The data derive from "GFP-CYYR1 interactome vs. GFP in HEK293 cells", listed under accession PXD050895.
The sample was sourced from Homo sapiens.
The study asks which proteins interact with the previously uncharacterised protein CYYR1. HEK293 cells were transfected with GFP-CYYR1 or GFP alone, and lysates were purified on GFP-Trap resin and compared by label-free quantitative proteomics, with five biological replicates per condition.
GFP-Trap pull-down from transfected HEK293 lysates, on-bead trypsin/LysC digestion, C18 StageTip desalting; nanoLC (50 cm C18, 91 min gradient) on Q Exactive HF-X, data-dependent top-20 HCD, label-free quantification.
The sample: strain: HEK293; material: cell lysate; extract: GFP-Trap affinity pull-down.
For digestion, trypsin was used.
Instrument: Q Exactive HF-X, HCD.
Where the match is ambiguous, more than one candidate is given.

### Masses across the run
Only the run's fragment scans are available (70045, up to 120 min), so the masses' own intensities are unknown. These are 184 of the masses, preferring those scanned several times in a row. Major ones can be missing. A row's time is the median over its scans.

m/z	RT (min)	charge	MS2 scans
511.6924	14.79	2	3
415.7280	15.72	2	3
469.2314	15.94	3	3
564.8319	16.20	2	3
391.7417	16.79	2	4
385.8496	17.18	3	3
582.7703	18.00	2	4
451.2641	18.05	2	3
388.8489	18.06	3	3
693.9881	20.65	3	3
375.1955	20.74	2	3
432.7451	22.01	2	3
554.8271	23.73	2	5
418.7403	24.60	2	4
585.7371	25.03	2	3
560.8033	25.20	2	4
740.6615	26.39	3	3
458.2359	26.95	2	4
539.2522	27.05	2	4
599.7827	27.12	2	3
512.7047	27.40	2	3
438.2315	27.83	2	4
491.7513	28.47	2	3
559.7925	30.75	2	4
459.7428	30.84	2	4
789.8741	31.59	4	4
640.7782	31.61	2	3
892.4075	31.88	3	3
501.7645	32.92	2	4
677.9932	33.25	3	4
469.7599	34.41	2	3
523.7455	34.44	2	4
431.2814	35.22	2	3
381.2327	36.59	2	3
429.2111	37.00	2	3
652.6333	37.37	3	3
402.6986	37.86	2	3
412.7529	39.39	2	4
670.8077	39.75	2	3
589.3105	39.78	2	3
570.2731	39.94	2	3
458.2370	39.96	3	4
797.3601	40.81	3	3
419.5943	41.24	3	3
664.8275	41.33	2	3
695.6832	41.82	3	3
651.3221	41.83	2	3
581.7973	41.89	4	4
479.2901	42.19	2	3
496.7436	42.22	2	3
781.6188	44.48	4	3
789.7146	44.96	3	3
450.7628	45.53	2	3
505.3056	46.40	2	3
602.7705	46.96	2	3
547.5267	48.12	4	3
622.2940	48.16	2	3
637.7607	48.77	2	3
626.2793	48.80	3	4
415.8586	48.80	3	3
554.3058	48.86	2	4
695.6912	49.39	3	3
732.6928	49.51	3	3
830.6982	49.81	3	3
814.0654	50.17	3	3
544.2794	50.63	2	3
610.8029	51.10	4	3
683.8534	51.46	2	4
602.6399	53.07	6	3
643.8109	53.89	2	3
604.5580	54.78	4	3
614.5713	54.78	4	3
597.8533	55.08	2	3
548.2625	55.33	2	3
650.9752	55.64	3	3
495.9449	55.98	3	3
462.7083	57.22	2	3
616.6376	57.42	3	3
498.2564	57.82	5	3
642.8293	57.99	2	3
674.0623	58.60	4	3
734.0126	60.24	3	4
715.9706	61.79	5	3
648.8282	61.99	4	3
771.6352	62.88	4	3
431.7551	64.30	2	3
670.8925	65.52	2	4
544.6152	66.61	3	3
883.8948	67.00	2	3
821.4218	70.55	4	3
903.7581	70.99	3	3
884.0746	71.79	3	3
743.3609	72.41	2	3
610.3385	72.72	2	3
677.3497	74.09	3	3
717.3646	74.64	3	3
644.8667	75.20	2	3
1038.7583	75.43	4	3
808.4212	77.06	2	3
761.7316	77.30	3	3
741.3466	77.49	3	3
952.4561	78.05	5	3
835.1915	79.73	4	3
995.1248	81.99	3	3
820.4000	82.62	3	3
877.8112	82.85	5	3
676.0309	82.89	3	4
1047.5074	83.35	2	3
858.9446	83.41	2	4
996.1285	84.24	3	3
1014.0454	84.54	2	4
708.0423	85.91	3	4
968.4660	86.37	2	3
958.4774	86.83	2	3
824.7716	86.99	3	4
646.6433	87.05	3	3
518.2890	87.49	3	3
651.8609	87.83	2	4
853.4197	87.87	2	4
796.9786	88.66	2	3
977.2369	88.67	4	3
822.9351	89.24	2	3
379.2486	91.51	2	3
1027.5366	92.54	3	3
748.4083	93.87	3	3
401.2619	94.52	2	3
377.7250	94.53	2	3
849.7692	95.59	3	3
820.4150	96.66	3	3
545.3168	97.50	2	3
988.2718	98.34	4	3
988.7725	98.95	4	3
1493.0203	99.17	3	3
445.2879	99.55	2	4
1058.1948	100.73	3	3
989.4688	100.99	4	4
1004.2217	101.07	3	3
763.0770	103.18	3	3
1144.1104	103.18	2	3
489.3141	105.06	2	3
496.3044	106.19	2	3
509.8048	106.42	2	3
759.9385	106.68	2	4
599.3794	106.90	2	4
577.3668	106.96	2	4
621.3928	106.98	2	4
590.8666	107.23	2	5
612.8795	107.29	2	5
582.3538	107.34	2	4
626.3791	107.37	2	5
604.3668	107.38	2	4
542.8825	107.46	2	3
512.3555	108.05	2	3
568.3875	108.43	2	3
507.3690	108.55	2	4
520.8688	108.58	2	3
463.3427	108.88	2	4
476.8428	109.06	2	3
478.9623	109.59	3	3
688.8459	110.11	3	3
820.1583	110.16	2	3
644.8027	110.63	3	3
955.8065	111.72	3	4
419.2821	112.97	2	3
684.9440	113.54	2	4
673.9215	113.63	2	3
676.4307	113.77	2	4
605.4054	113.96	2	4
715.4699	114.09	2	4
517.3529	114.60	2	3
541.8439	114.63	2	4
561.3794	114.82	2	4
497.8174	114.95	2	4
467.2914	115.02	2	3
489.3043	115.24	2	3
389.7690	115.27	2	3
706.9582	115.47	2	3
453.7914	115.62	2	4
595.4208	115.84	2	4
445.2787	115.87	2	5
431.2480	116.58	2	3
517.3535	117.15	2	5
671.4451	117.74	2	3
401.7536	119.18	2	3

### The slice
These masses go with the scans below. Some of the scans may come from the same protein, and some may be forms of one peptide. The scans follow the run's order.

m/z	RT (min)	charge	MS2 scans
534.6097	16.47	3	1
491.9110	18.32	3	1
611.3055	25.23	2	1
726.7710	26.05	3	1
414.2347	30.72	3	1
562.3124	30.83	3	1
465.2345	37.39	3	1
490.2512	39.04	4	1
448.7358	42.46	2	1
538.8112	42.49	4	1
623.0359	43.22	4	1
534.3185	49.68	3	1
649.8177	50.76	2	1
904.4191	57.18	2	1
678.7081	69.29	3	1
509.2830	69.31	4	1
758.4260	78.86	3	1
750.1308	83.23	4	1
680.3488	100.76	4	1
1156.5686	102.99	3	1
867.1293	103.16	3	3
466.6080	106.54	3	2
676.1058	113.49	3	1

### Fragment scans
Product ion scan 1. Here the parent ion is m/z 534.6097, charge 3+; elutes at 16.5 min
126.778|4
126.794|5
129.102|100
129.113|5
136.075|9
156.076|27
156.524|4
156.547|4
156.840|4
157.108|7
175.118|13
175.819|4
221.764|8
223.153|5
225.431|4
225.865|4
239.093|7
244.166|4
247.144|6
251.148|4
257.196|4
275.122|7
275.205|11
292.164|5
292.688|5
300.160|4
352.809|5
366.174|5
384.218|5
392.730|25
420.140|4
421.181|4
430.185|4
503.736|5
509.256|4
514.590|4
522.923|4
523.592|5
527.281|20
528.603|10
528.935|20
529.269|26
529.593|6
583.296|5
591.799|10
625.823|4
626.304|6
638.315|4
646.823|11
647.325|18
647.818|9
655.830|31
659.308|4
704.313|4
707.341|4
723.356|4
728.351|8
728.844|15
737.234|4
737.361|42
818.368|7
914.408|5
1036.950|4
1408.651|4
Peptide call: KYQEGPDAERRPR
Estimated probability: 0.99
Peak identities:
- 129.113: Imm-R
- 136.075: Imm-Y
- 157.108: y1-H2O+
- 175.118: y1+
- 292.164: b2+
- 292.688: y4++
- 384.218: y6-NH3++
- 392.730: y6++
- 527.281: y9++
- 528.603: precursor-H2O+++
- 528.935: precursor-NH3+++
- 529.269: precursor-NH3+++ isotope
- 583.296: y10-NH3++
- 591.799: y10++
- 646.823: y11-H2O++
- 647.325: y11-NH3++
- 655.830: y11++
- 728.351: y12-H2O++
- 728.844: y12-NH3++
- 737.361: y12++
- 818.368: b7+

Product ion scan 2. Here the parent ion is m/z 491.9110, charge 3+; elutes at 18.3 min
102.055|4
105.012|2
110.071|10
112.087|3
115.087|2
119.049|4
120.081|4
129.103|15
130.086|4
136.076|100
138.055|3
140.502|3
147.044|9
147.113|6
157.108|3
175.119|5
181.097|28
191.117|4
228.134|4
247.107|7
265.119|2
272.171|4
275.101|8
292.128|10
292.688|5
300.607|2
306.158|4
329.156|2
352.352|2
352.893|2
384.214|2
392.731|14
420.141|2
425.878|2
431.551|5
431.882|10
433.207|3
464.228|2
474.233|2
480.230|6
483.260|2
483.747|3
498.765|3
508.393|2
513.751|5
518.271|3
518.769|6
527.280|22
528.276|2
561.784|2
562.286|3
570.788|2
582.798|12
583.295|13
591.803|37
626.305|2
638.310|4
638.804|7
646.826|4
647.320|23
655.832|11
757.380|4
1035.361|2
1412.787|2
Relative to scan 1, the neutral mass is about 128.10 Da lighter. The peaks in common include that scan's y1+, y4++, y6++, y9++, y10++ and y11++.
Peptide call: YQEGPDAERRPR
Estimated probability: 0.99
Peak identities:
- 102.055: Imm-E
- 112.087: Imm-R-NH3
- 136.076: Imm-Y
- 157.108: y1-H2O+
- 175.119: y1+
- 272.171: y2+
- 275.101: b2-NH3+
- 292.128: b2+
- 292.688: y4++
- 384.214: y6-NH3++
- 392.731: y6++
- 498.765: y8++
- 518.271: y9-H2O++
- 518.769: y9-NH3++
- 527.280: y9++
- 582.798: y10-H2O++
- 583.295: y10-NH3++
- 591.803: y10++
- 646.826: y11-H2O++
- 647.320: y11-NH3++
- 655.832: y11++

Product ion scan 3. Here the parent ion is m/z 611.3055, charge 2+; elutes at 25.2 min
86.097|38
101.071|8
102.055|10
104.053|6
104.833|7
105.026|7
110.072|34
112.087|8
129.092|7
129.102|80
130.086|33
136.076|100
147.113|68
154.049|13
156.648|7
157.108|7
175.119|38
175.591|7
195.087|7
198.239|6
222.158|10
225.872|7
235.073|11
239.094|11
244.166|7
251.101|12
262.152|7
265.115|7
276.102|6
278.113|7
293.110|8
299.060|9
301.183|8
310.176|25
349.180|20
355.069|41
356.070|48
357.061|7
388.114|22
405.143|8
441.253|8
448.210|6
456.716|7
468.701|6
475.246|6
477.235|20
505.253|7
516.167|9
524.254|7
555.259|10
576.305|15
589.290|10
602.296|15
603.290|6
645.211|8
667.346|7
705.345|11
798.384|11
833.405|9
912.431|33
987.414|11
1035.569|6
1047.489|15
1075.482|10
Peptide call: LGNRPEMNYK
Estimated probability: 0.98
Peak identities:
- 86.097: Imm-L/I
- 102.055: Imm-E
- 104.053: Imm-M
- 112.087: Imm-R-NH3
- 129.102: y1-H2O+
- 130.086: y1-NH3+
- 136.076: Imm-Y
- 147.113: y1+
- 310.176: y2+
- 441.253: b4+
- 448.210: b8-NH3++
- 456.716: b8++
- 555.259: y4+
- 602.296: precursor-H2O++
- 667.346: b6+
- 798.384: b7+
- 912.431: b8+
- 1047.489: a9+
- 1075.482: b9+

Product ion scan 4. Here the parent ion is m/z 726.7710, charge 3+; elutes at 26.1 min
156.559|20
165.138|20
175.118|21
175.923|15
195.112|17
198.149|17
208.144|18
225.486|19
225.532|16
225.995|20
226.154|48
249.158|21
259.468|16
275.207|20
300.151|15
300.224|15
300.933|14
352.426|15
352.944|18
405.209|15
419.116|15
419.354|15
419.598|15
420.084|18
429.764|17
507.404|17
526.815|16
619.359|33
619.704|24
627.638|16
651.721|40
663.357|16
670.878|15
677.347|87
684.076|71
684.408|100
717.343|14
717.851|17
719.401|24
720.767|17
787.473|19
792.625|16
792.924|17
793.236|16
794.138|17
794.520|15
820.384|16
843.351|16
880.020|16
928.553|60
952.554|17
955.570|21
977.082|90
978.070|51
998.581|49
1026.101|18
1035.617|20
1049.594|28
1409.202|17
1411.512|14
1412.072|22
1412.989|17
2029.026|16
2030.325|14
Peptide call: KPPPPAKAPAPKPELIAAEKK
Estimated probability: 0.90
Peak identities:
- 208.144: b2-H2O+
- 226.154: b2+
- 275.207: y2+
- 526.815: b11++
- 651.721: y19+++
- 684.076: y20+++
- 684.408: y20+++ isotope
- 720.767: precursor-H2O+++
- 787.473: b8+
- 880.020: y17++
- 928.553: y18++
- 952.554: b19++
- 955.570: b10+
- 977.082: y19++
- 998.581: y9+

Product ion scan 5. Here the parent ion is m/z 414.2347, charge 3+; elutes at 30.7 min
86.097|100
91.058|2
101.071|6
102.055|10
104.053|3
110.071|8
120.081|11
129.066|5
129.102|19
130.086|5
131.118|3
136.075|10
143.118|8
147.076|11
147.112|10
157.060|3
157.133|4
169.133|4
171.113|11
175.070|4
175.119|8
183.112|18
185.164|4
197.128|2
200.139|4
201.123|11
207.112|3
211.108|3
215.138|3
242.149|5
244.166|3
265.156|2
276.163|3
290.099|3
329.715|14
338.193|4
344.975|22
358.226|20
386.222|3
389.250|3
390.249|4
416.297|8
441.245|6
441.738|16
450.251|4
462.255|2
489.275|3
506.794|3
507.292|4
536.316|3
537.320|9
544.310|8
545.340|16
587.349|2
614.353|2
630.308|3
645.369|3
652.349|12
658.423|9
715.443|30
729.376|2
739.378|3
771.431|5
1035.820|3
Peptide call: EVLQNLGPKDK
Estimated probability: 0.99
Peak identities:
- 86.097: Imm-L/I
- 101.071: Imm-Q
- 102.055: a1+
- 129.102: y1-H2O+
- 130.086: y1-NH3+
- 147.112: y1+
- 201.123: a2+
- 211.108: b2-H2O+
- 386.222: y7++
- 441.245: y8-H2O++
- 441.738: y8-NH3++
- 450.251: y8++
- 506.794: y9++
- 544.310: y5+
- 771.431: y7+

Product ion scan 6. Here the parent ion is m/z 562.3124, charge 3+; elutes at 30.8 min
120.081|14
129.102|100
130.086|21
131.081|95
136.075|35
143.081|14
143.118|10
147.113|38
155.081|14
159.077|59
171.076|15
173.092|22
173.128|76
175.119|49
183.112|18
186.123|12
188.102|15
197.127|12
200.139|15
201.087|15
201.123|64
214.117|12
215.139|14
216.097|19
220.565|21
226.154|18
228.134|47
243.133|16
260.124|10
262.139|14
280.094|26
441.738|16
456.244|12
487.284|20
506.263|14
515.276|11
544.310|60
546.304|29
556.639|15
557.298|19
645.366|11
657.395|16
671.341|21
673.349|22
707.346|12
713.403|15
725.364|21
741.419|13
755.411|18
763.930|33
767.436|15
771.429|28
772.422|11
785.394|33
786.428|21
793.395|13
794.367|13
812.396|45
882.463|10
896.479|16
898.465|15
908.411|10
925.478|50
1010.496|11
Compared with scan 5, the neutral mass is about 444.23 Da heavier. The peaks in common include that scan's y1+, y5+ and y7+.
Peptide call: SATGKEVLQNLGPKDK
Estimated probability: 0.99
Peak identities:
- 129.102: y1-H2O+
- 130.086: y1-NH3+
- 131.081: a2+
- 147.113: y1+
- 159.077: b2+
- 214.117: b5-H2O++
- 260.124: b3+
- 262.139: y2+
- 441.738: y8-NH3++
- 487.284: y4+
- 506.263: b10-NH3++
- 544.310: y5+
- 556.639: precursor-NH3+++
- 657.395: y6+
- 673.349: b7+
- 713.403: y13++
- 755.411: y14-NH3++
- 763.930: y14++
- 771.429: y7+
- 786.428: b8+
- 882.463: y8-NH3+
- 896.479: b9-H2O+

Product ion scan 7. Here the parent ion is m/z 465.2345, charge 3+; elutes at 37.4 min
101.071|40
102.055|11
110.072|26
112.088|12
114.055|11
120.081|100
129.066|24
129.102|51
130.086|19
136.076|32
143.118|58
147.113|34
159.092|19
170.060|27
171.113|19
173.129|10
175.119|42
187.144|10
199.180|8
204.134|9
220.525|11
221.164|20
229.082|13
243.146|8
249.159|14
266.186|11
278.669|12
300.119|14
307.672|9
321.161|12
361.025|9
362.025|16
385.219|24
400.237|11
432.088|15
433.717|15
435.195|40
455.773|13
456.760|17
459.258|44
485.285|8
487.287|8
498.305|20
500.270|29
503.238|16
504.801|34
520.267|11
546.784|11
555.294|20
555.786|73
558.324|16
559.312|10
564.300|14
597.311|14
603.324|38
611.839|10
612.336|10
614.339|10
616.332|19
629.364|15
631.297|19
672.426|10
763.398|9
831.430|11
Peptide call: RGVSCQFGPDVTK
Estimated probability: 0.99
Peak identities:
- 101.071: Imm-Q
- 112.088: Imm-R-NH3
- 120.081: Imm-F
- 129.102: y1-H2O+
- 130.086: y1-NH3+
- 147.113: y1+
- 400.237: b4+
- 503.238: b5+
- 559.312: y5+
- 616.332: y6+
- 631.297: b6+
- 763.398: y7+

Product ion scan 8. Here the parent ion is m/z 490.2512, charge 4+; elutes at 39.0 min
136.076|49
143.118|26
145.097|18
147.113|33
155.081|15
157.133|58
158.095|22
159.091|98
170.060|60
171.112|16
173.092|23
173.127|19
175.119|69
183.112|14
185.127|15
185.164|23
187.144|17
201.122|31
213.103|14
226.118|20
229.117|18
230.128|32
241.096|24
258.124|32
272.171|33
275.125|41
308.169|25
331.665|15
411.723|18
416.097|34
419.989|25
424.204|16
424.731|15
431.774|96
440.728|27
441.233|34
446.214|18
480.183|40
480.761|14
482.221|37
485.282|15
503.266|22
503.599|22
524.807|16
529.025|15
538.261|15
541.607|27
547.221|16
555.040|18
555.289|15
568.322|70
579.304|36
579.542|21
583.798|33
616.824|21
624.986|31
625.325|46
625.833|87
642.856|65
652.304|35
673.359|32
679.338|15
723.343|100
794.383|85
Peptide call: EGSHSPLDSADVRVHVPR
Estimated probability: 0.90
Peak identities:
- 158.095: y1-NH3+
- 175.119: y1+
- 272.171: y2+
- 431.774: y7++
- 480.183: b5-H2O+
- 524.807: y9++
- 568.322: y10++
- 616.824: y11-H2O++
- 625.833: y11++
- 794.383: b15++

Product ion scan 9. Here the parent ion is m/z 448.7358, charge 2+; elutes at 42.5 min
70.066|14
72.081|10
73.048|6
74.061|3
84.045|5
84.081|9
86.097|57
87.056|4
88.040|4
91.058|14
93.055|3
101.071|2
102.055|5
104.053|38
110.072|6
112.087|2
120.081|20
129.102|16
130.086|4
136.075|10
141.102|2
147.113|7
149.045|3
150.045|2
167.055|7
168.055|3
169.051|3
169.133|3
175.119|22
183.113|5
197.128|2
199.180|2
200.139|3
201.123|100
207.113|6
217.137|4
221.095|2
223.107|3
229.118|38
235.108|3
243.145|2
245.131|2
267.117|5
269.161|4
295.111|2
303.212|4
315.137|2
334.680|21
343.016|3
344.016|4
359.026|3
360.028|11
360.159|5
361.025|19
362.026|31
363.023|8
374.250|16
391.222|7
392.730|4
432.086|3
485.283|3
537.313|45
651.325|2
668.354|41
Peptide call: [Acetyl]-VSMSFKR
Estimated probability: 0.70
Peak identities:
- 72.081: Imm-V
- 84.081: Imm-K-NH3
- 104.053: Imm-M
- 112.087: Imm-R-NH3
- 120.081: Imm-F
- 175.119: y1+
- 201.123: a2+
- 207.113: internal-SF-CO
- 229.118: b2+
- 235.108: internal-SF
- 269.161: y4++
- 303.212: y2+
- 334.680: y5++
- 360.159: b3+
- 537.313: y4+
- 651.325: y5-NH3+
- 668.354: y5+

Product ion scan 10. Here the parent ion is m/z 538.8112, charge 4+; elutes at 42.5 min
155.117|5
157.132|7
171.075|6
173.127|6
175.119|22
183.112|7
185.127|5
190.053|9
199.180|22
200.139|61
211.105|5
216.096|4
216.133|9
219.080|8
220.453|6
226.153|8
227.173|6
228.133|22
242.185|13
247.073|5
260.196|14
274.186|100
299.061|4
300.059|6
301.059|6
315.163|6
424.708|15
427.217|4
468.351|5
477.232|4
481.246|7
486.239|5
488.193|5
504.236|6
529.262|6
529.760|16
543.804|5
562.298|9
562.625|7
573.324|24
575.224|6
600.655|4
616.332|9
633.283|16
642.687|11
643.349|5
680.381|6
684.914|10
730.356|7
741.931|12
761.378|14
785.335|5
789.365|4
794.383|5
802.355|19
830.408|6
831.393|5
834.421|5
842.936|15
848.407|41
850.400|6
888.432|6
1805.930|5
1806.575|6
Peptide call: ILKLPKEEDSANLKPSELK
Estimated probability: 0.90
Peak identities:
- 199.180: a2+
- 227.173: b2+
- 242.185: y2-H2O+
- 260.196: y2+
- 468.351: b4+
- 543.804: y10++
- 562.298: y15+++
- 573.324: y5+
- 642.687: y17+++
- 680.381: y18+++
- 730.356: y13++
- 834.421: y15-NH3++
- 842.936: y15++

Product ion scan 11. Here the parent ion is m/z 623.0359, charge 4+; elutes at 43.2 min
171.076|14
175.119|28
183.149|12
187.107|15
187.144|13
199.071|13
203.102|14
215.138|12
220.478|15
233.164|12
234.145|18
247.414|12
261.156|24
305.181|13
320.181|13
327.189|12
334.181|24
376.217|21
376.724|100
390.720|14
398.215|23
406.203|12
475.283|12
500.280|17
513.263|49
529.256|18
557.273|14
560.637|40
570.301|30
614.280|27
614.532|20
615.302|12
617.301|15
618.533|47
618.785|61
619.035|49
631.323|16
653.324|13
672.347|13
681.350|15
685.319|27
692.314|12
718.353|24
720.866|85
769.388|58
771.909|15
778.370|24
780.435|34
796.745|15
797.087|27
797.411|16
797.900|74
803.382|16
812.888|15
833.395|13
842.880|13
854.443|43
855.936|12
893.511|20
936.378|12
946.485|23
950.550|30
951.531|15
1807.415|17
Peptide call: ESQEHTKDLDKELDEYMHGGK
Estimated probability: 0.90
Peak identities:
- 187.107: y2-NH3+
- 199.071: b2-H2O+
- 261.156: y3+
- 398.215: y4+
- 529.256: y5+
- 618.533: precursor-H2O++++
- 618.785: precursor-NH3++++
- 619.035: precursor-NH3++++ isotope
- 692.314: y6+
Likely also present: VGERQPLLGPPESMREHVVAASK, 4+, precursor 622.59. Ions: y2+ 234.145, y3+ 305.181, y4+ 376.217, b5+ 570.301, b7+ 780.435

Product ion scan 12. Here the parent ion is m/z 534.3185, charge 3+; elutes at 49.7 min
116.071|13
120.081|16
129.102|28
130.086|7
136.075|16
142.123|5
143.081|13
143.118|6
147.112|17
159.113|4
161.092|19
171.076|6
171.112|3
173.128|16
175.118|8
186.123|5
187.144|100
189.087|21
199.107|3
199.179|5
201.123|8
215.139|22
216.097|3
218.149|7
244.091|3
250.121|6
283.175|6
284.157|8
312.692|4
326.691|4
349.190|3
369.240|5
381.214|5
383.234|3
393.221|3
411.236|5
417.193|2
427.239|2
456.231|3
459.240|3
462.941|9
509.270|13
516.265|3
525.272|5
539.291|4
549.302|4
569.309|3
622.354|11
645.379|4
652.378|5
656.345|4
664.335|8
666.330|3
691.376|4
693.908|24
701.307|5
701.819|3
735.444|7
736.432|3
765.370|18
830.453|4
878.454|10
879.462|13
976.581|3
Peptide call: TIPGKQQLLIGAYAK
Estimated probability: 0.99
Peak identities:
- 129.102: y1-H2O+
- 130.086: y1-NH3+
- 136.075: Imm-Y
- 143.118: internal-IG-CO
- 147.112: y1+
- 171.112: internal-IG
- 186.123: internal-GK
- 187.144: a2+
- 201.123: y2-NH3+
- 215.139: b2+
- 218.149: y2+
- 283.175: internal-PGK
- 381.214: y3+
- 411.236: internal-PGKQ
- 462.941: y13+++
- 509.270: y5+
- 539.291: internal-PGKQQ
- 622.354: y6+
- 645.379: y12++
- 652.378: internal-PGKQQL
- 693.908: y13++
- 735.444: y7+
- 976.581: y9+

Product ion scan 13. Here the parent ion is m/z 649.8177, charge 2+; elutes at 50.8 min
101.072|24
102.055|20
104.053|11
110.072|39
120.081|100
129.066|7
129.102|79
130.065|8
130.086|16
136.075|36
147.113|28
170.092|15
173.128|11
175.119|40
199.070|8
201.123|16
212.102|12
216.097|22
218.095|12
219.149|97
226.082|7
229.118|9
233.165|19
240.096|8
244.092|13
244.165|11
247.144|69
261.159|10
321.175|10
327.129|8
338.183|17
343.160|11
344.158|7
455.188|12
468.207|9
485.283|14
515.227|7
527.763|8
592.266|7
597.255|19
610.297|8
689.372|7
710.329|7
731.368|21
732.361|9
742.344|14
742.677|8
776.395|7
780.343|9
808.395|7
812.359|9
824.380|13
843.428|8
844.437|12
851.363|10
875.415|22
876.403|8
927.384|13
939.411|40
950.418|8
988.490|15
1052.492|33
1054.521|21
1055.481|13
Peptide call: [Gln->pyro-Glu]-QSQQIAQDELR
Estimated probability: 0.60
Peak identities:
- 101.072: Imm-Q
- 102.055: Imm-E
- 175.119: y1+
- 199.070: b2+
- 327.129: b3+
- 455.188: b4+
- 731.368: y6+

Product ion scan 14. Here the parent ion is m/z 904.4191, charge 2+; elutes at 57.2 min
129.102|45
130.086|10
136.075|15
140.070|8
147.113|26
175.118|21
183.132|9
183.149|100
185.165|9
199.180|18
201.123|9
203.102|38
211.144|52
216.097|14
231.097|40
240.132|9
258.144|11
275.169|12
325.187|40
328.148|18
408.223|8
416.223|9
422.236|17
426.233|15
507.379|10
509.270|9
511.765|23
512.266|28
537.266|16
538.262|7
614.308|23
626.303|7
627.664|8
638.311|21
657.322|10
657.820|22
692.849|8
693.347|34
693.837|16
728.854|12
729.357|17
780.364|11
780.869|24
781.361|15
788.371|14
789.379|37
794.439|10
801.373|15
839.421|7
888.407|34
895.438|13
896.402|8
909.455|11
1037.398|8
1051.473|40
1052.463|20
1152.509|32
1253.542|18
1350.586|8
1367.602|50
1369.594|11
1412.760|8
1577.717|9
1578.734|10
Peptide call: TEPINTTYSYTDFQK
Estimated probability: 0.99
Peak identities:
- 129.102: y1-H2O+
- 130.086: y1-NH3+
- 136.075: Imm-Y
- 147.113: y1+
- 203.102: a2+
- 231.097: b2+
- 258.144: y2-NH3+
- 275.169: y2+
- 325.187: internal-PIN
- 328.148: b3+
- 422.236: y3+
- 426.233: internal-PINT
- 537.266: y4+
- 638.311: y5+
- 780.364: y13-H2O++
- 780.869: y13-NH3++
- 789.379: y13++
- 801.373: y6+
- 888.407: y7+
- 1051.473: y8+
- 1152.509: y9+
- 1253.542: y10+
- 1350.586: y11-NH3+
- 1367.602: y11+
- 1577.717: y13+
- 1578.734: y13+ isotope

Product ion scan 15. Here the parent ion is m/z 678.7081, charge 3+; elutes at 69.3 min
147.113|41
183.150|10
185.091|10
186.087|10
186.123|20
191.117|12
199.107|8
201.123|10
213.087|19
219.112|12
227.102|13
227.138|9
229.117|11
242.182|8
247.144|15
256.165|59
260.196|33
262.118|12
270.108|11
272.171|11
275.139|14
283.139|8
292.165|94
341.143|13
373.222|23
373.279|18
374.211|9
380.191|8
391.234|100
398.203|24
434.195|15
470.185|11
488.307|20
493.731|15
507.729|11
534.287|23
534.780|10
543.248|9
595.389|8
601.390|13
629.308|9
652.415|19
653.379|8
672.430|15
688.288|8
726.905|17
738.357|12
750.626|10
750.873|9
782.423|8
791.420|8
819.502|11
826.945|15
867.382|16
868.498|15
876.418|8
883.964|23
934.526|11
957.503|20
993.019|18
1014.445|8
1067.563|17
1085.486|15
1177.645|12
Peptide call: LHRIGDFIDVSEGPLIPR
Estimated probability: 0.90
Peak identities:
- 272.171: y2+
- 391.234: y7++
- 534.287: b9++
- 595.389: y5+
- 652.415: y6+
- 868.498: y8+
- 883.964: y16-NH3++
- 934.526: b8-H2O+
- 1067.563: b9+
- 1177.645: y11-H2O+

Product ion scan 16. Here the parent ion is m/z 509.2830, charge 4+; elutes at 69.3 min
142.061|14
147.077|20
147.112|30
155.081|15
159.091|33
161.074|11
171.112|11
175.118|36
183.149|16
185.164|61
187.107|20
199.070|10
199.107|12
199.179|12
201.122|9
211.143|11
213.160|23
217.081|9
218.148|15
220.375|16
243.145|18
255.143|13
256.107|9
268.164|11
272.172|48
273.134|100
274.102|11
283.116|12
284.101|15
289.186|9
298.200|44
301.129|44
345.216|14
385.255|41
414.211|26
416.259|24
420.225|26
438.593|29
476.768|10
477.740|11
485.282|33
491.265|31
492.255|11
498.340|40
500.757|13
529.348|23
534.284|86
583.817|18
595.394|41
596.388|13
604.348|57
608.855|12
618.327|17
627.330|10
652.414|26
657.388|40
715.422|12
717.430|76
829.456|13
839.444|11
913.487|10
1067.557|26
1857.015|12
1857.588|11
Same neutral mass as scan 15, at another charge and at about the same time. Shared peaks include scan 15's b9+, b9++, y2+, y5+ and y6+.
Peptide call: LHRIGDFIDVSEGPLIPR
Estimated probability: 0.99
Peak identities:
- 175.118: y1+
- 255.143: y2-NH3+
- 268.164: internal-GPL
- 272.172: y2+
- 274.102: internal-SEG
- 289.186: b5++
- 298.200: y5++
- 385.255: y3+
- 420.225: b7++
- 476.768: b8++
- 498.340: y4+
- 534.284: b9++
- 583.817: b10++
- 595.394: y5+
- 618.327: b11-H2O++
- 627.330: b11++
- 652.414: y6+
- 839.444: b7+
- 1067.557: b9+

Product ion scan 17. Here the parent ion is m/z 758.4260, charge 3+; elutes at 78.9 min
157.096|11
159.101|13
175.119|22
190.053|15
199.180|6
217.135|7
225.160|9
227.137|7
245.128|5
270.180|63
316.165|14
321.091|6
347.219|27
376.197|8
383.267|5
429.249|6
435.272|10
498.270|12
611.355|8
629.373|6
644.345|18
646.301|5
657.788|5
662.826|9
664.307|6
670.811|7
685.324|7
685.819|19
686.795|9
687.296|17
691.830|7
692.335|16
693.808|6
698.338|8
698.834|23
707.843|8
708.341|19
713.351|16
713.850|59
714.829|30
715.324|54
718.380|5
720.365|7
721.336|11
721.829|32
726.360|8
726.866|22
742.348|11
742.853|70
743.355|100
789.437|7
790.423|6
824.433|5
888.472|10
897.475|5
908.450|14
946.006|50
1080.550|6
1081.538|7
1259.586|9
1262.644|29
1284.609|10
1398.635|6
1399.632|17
Peptide call: GVLIPFALSLPEKPPRGEQGAP
Estimated probability: 0.90
Peak identities:
- 157.096: b2+
- 270.180: b3+
- 383.267: b4+
- 888.472: y17-H2O++
- 897.475: y17++
- 908.450: y9+
- 946.006: y18++
- 1262.644: y12+

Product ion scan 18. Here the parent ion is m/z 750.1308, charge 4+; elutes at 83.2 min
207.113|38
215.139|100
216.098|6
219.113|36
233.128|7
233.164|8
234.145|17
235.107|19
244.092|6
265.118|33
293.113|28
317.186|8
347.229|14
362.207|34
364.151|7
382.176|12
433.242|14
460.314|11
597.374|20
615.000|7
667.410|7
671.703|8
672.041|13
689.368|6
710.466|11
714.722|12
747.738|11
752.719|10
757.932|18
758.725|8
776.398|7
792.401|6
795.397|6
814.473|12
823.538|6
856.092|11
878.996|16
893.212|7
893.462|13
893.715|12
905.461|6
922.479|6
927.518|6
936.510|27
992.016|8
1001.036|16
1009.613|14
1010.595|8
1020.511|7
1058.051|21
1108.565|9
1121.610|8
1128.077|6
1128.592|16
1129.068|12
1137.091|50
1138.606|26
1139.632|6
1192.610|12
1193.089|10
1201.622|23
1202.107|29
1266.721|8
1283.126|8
Peptide call: TLFAYEGTNEDELTFKEGEIIHLISK
Estimated probability: 0.99
Peak identities:
- 207.113: internal-AY-CO
- 215.139: b2+
- 216.098: internal-TN
- 219.113: internal-FA
- 234.145: y2+
- 235.107: internal-AY
- 244.092: internal-NE
- 265.118: internal-YE-CO
- 293.113: internal-YE
- 347.229: y3+
- 362.207: b3+
- 364.151: internal-AYE
- 382.176: internal-FAY
- 433.242: b4+
- 460.314: y4+
- 597.374: y5+
- 710.466: y6+
- 757.932: y13++
- 814.473: y14++
- 823.538: y7+
- 878.996: y15++
- 927.518: y16-H2O++
- 936.510: y16++
- 992.016: y17-H2O++
- 1001.036: y17++
- 1009.613: y9+
- 1058.051: y18++
- 1108.565: y19++
- 1121.610: y10-NH3+
- 1128.077: y20-H2O++
- 1128.592: y20-NH3++
- 1137.091: y20++
- 1192.610: y21-H2O++
- 1193.089: y21-NH3++
- 1201.622: y21++
- 1266.721: y11+
- 1283.126: y22++

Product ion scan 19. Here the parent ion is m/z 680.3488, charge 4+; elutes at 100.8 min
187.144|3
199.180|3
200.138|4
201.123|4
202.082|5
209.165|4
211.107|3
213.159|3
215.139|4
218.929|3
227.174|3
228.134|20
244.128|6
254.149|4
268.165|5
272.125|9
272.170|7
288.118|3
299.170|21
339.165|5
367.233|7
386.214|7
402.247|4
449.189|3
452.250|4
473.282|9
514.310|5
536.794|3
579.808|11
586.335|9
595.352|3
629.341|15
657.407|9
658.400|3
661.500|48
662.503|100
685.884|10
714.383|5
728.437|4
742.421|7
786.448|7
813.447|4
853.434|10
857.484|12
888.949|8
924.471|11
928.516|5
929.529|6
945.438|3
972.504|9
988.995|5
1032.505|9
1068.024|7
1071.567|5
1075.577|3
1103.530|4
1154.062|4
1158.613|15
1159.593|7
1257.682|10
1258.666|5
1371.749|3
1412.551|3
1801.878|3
Peptide call: INALTAASEAAC[Cysteinyl]LIVSVDETIKNPR
Estimated probability: 0.85
Peak identities:
- 187.144: internal-LT-CO
- 199.180: internal-LI-CO
- 200.138: a2+
- 211.107: b2-NH3+
- 213.159: internal-IV
- 215.139: internal-LT
- 227.174: internal-LI
- 228.134: b2+
- 244.128: internal-TAA
- 272.125: internal-EAA
- 272.170: y2+
- 288.118: internal-ASE
- 299.170: b3+
- 386.214: y3+
- 449.189: internal-C[Cysteinyl]LI
- 514.310: y4+
- 579.808: y10++
- 629.341: y11++
- 685.884: y12++
- 728.437: y6+
- 853.434: y14++
- 857.484: y7+
- 888.949: y15++
- 924.471: y16++
- 972.504: y8+
- 988.995: y17++
- 1032.505: y18++
- 1068.024: y19++
- 1071.567: y9+
- 1103.530: y20++
- 1154.062: y21++
- 1158.613: y10+
- 1257.682: y11+

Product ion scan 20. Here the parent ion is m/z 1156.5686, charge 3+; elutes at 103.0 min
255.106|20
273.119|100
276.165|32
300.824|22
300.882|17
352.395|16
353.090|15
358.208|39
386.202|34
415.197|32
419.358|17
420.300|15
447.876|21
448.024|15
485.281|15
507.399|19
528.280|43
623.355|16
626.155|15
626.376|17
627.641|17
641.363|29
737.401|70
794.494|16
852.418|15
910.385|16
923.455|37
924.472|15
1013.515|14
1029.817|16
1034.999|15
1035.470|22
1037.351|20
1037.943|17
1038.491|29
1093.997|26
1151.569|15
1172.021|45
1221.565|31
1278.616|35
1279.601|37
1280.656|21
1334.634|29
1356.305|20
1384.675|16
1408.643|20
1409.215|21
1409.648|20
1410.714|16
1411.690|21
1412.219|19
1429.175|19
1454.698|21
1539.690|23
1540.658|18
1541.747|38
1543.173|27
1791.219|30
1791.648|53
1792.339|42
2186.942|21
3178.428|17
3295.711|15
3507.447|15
Peptide call: ASNLPMSVIIVGVGGADFEAMEQLDADGGPLHTR
Estimated probability: 0.90
Peak identities:
- 255.106: b3-H2O+
- 273.119: b3+
- 276.165: y2+
- 358.208: a4+
- 386.202: b4+
- 415.197: internal-PMSV
- 528.280: internal-PMSVI
- 623.355: y5+
- 641.363: internal-PMSVII
- 737.401: y7+
- 852.418: y8+
- 923.455: y9+
- 1038.491: y10+
- 1093.997: y21++
- 1151.569: y11+
- 1172.021: y23++
- 1221.565: y24++
- 1334.634: y26++
- 1539.690: y14+
- 1541.747: y30++
- 2186.942: y21+

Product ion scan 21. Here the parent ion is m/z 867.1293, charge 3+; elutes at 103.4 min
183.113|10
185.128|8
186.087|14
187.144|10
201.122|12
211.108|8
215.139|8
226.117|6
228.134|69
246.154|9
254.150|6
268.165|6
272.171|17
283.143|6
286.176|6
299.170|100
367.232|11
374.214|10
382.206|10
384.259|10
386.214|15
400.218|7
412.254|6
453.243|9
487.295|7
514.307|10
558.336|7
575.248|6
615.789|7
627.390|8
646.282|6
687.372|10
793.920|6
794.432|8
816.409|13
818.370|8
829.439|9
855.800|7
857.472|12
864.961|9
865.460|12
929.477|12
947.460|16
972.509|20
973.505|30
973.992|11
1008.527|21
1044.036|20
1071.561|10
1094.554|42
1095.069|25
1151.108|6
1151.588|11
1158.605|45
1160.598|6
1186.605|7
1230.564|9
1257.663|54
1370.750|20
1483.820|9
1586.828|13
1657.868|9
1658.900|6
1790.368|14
Relative to scan 19, this peptide measures about 119.00 Da lighter. Recurring here: scan 19's y2+, y3+, y4+, y7+, y8+, y9+, y10+ and y11+. Moved by the same mass, divided by the ion's charge: that scan's y14++ to 793.920, y15++ to 829.439, y16++ to 864.961, y17++ to 929.477, y19++ to 1008.527.
Peptide call: INALTAASEAACLIVSVDETIKNPR
Estimated probability: 0.99
Peak identities:
- 185.128: internal-AL
- 186.087: internal-NA
- 187.144: internal-LT-CO
- 211.108: b2-NH3+
- 215.139: internal-LT
- 228.134: b2+
- 268.165: internal-ALT-H2O
- 272.171: y2+
- 286.176: internal-ALT
- 299.170: b3+
- 384.259: a4+
- 386.214: y3+
- 400.218: internal-NALT
- 412.254: b4+
- 514.307: y4+
- 627.390: y5+
- 793.920: y14++
- 829.439: y15++
- 857.472: y7+
- 864.961: y16++
- 865.460: y16++ isotope
- 929.477: y17++
- 972.509: y8+
- 1008.527: y19++
- 1044.036: y20++
- 1071.561: y9+
- 1094.554: y21++
- 1151.108: y22++
- 1158.605: y10+
- 1186.605: y23++
- 1257.663: y11+
- 1370.750: y12+
- 1483.820: y13+
- 1586.828: y14+
- 1657.868: y15+

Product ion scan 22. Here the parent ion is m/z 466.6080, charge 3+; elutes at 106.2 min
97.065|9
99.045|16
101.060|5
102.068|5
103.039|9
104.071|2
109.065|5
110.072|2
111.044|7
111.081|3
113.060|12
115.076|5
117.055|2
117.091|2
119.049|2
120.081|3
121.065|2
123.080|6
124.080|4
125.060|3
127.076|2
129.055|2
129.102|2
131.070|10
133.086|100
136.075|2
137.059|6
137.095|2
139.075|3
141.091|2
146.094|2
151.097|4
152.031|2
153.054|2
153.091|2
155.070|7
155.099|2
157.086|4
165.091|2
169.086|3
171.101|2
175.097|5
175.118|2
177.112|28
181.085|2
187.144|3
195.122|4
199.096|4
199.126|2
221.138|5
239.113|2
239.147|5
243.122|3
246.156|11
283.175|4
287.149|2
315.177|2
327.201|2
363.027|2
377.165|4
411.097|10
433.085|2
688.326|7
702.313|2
Peptide call: unknown

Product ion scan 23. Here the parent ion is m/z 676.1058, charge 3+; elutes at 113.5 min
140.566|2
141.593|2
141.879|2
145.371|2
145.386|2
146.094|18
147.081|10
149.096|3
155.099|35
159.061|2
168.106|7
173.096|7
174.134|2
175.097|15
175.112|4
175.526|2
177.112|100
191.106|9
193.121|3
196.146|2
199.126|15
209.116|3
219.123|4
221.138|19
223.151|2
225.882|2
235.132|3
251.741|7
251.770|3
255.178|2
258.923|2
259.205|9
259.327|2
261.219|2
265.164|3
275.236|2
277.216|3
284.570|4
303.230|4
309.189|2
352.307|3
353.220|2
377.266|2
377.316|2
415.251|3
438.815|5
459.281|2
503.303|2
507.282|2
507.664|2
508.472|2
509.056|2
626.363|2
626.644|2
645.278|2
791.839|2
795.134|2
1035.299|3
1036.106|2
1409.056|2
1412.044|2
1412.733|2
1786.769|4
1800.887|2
Peptide call: no peptide assigned

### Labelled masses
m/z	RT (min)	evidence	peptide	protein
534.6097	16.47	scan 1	KYQEGPDAERRPR	GPSM1
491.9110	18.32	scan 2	YQEGPDAERRPR	GPSM1
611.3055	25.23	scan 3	LGNRPEMNYK	PHAX
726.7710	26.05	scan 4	KPPPPAKAPAPKPELIAAEKK	CD2AP
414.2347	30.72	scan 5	EVLQNLGPKDK	DPYSL3
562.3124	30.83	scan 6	SATGKEVLQNLGPKDK	DPYSL3
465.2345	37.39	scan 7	RGVSCQFGPDVTK	PPP5C
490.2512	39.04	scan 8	EGSHSPLDSADVRVHVPR	GPSM1
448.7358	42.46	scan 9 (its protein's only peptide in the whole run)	[Acetyl]-VSMSFKR (uncertain)	LAPTM4A, if the peptide is right (rests on one peptide)
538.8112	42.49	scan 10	ILKLPKEEDSANLKPSELK	CD2AP
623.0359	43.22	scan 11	ESQEHTKDLDKELDEYMHGGK	PHAX
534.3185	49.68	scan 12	TIPGKQQLLIGAYAK	CCT7
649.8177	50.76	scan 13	[Gln->pyro-Glu]-QSQQIAQDELR (uncertain)	VPS11, if the peptide is right
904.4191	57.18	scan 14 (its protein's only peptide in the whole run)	TEPINTTYSYTDFQK	DCAF16 (rests on one peptide)
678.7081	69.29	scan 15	LHRIGDFIDVSEGPLIPR	MRPL39
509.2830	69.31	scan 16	LHRIGDFIDVSEGPLIPR	MRPL39
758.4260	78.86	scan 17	GVLIPFALSLPEKPPRGEQGAP	KBTBD11
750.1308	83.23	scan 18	TLFAYEGTNEDELTFKEGEIIHLISK	CD2AP
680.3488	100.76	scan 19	INALTAASEAAC[Cysteinyl]LIVSVDETIKNPR	CCT7
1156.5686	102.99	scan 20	ASNLPMSVIIVGVGGADFEAMEQLDADGGPLHTR	CPNE1
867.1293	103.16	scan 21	INALTAASEAACLIVSVDETIKNPR	CCT7
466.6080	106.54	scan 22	unknown	-
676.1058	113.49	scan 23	unknown	-

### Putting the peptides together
- Scans 1, 2 and 8: 3 peptides of G-protein-signaling modulator 1 (GPSM1, Q86YR5). These scans cover residues 454-484 of its 675 residues.
- Scans 3 and 11: 2 peptides of Phosphorylated adapter RNA export protein (PHAX, Q9H814). These scans cover residues 163-183 and 207-216 of its 394 residues.
- Scans 4, 10 and 18: 3 peptides of CD2-associated protein (CD2AP, Q9Y5K6). These scans cover residues 276-301, 340-360 and 518-536 of its 639 residues.
- Scans 5 and 6: 2 peptides of Isoform LCRMP-4 of Dihydropyrimidinase-related protein 3 (DPYSL3, Q14195-2). These scans cover residues 112-127 of its 684 residues.
- Scans 12, 19 and 21: 2 peptides of T-complex protein 1 subunit eta (CCT7, Q99832). These scans cover residues 426-440 and 500-524 of its 543 residues.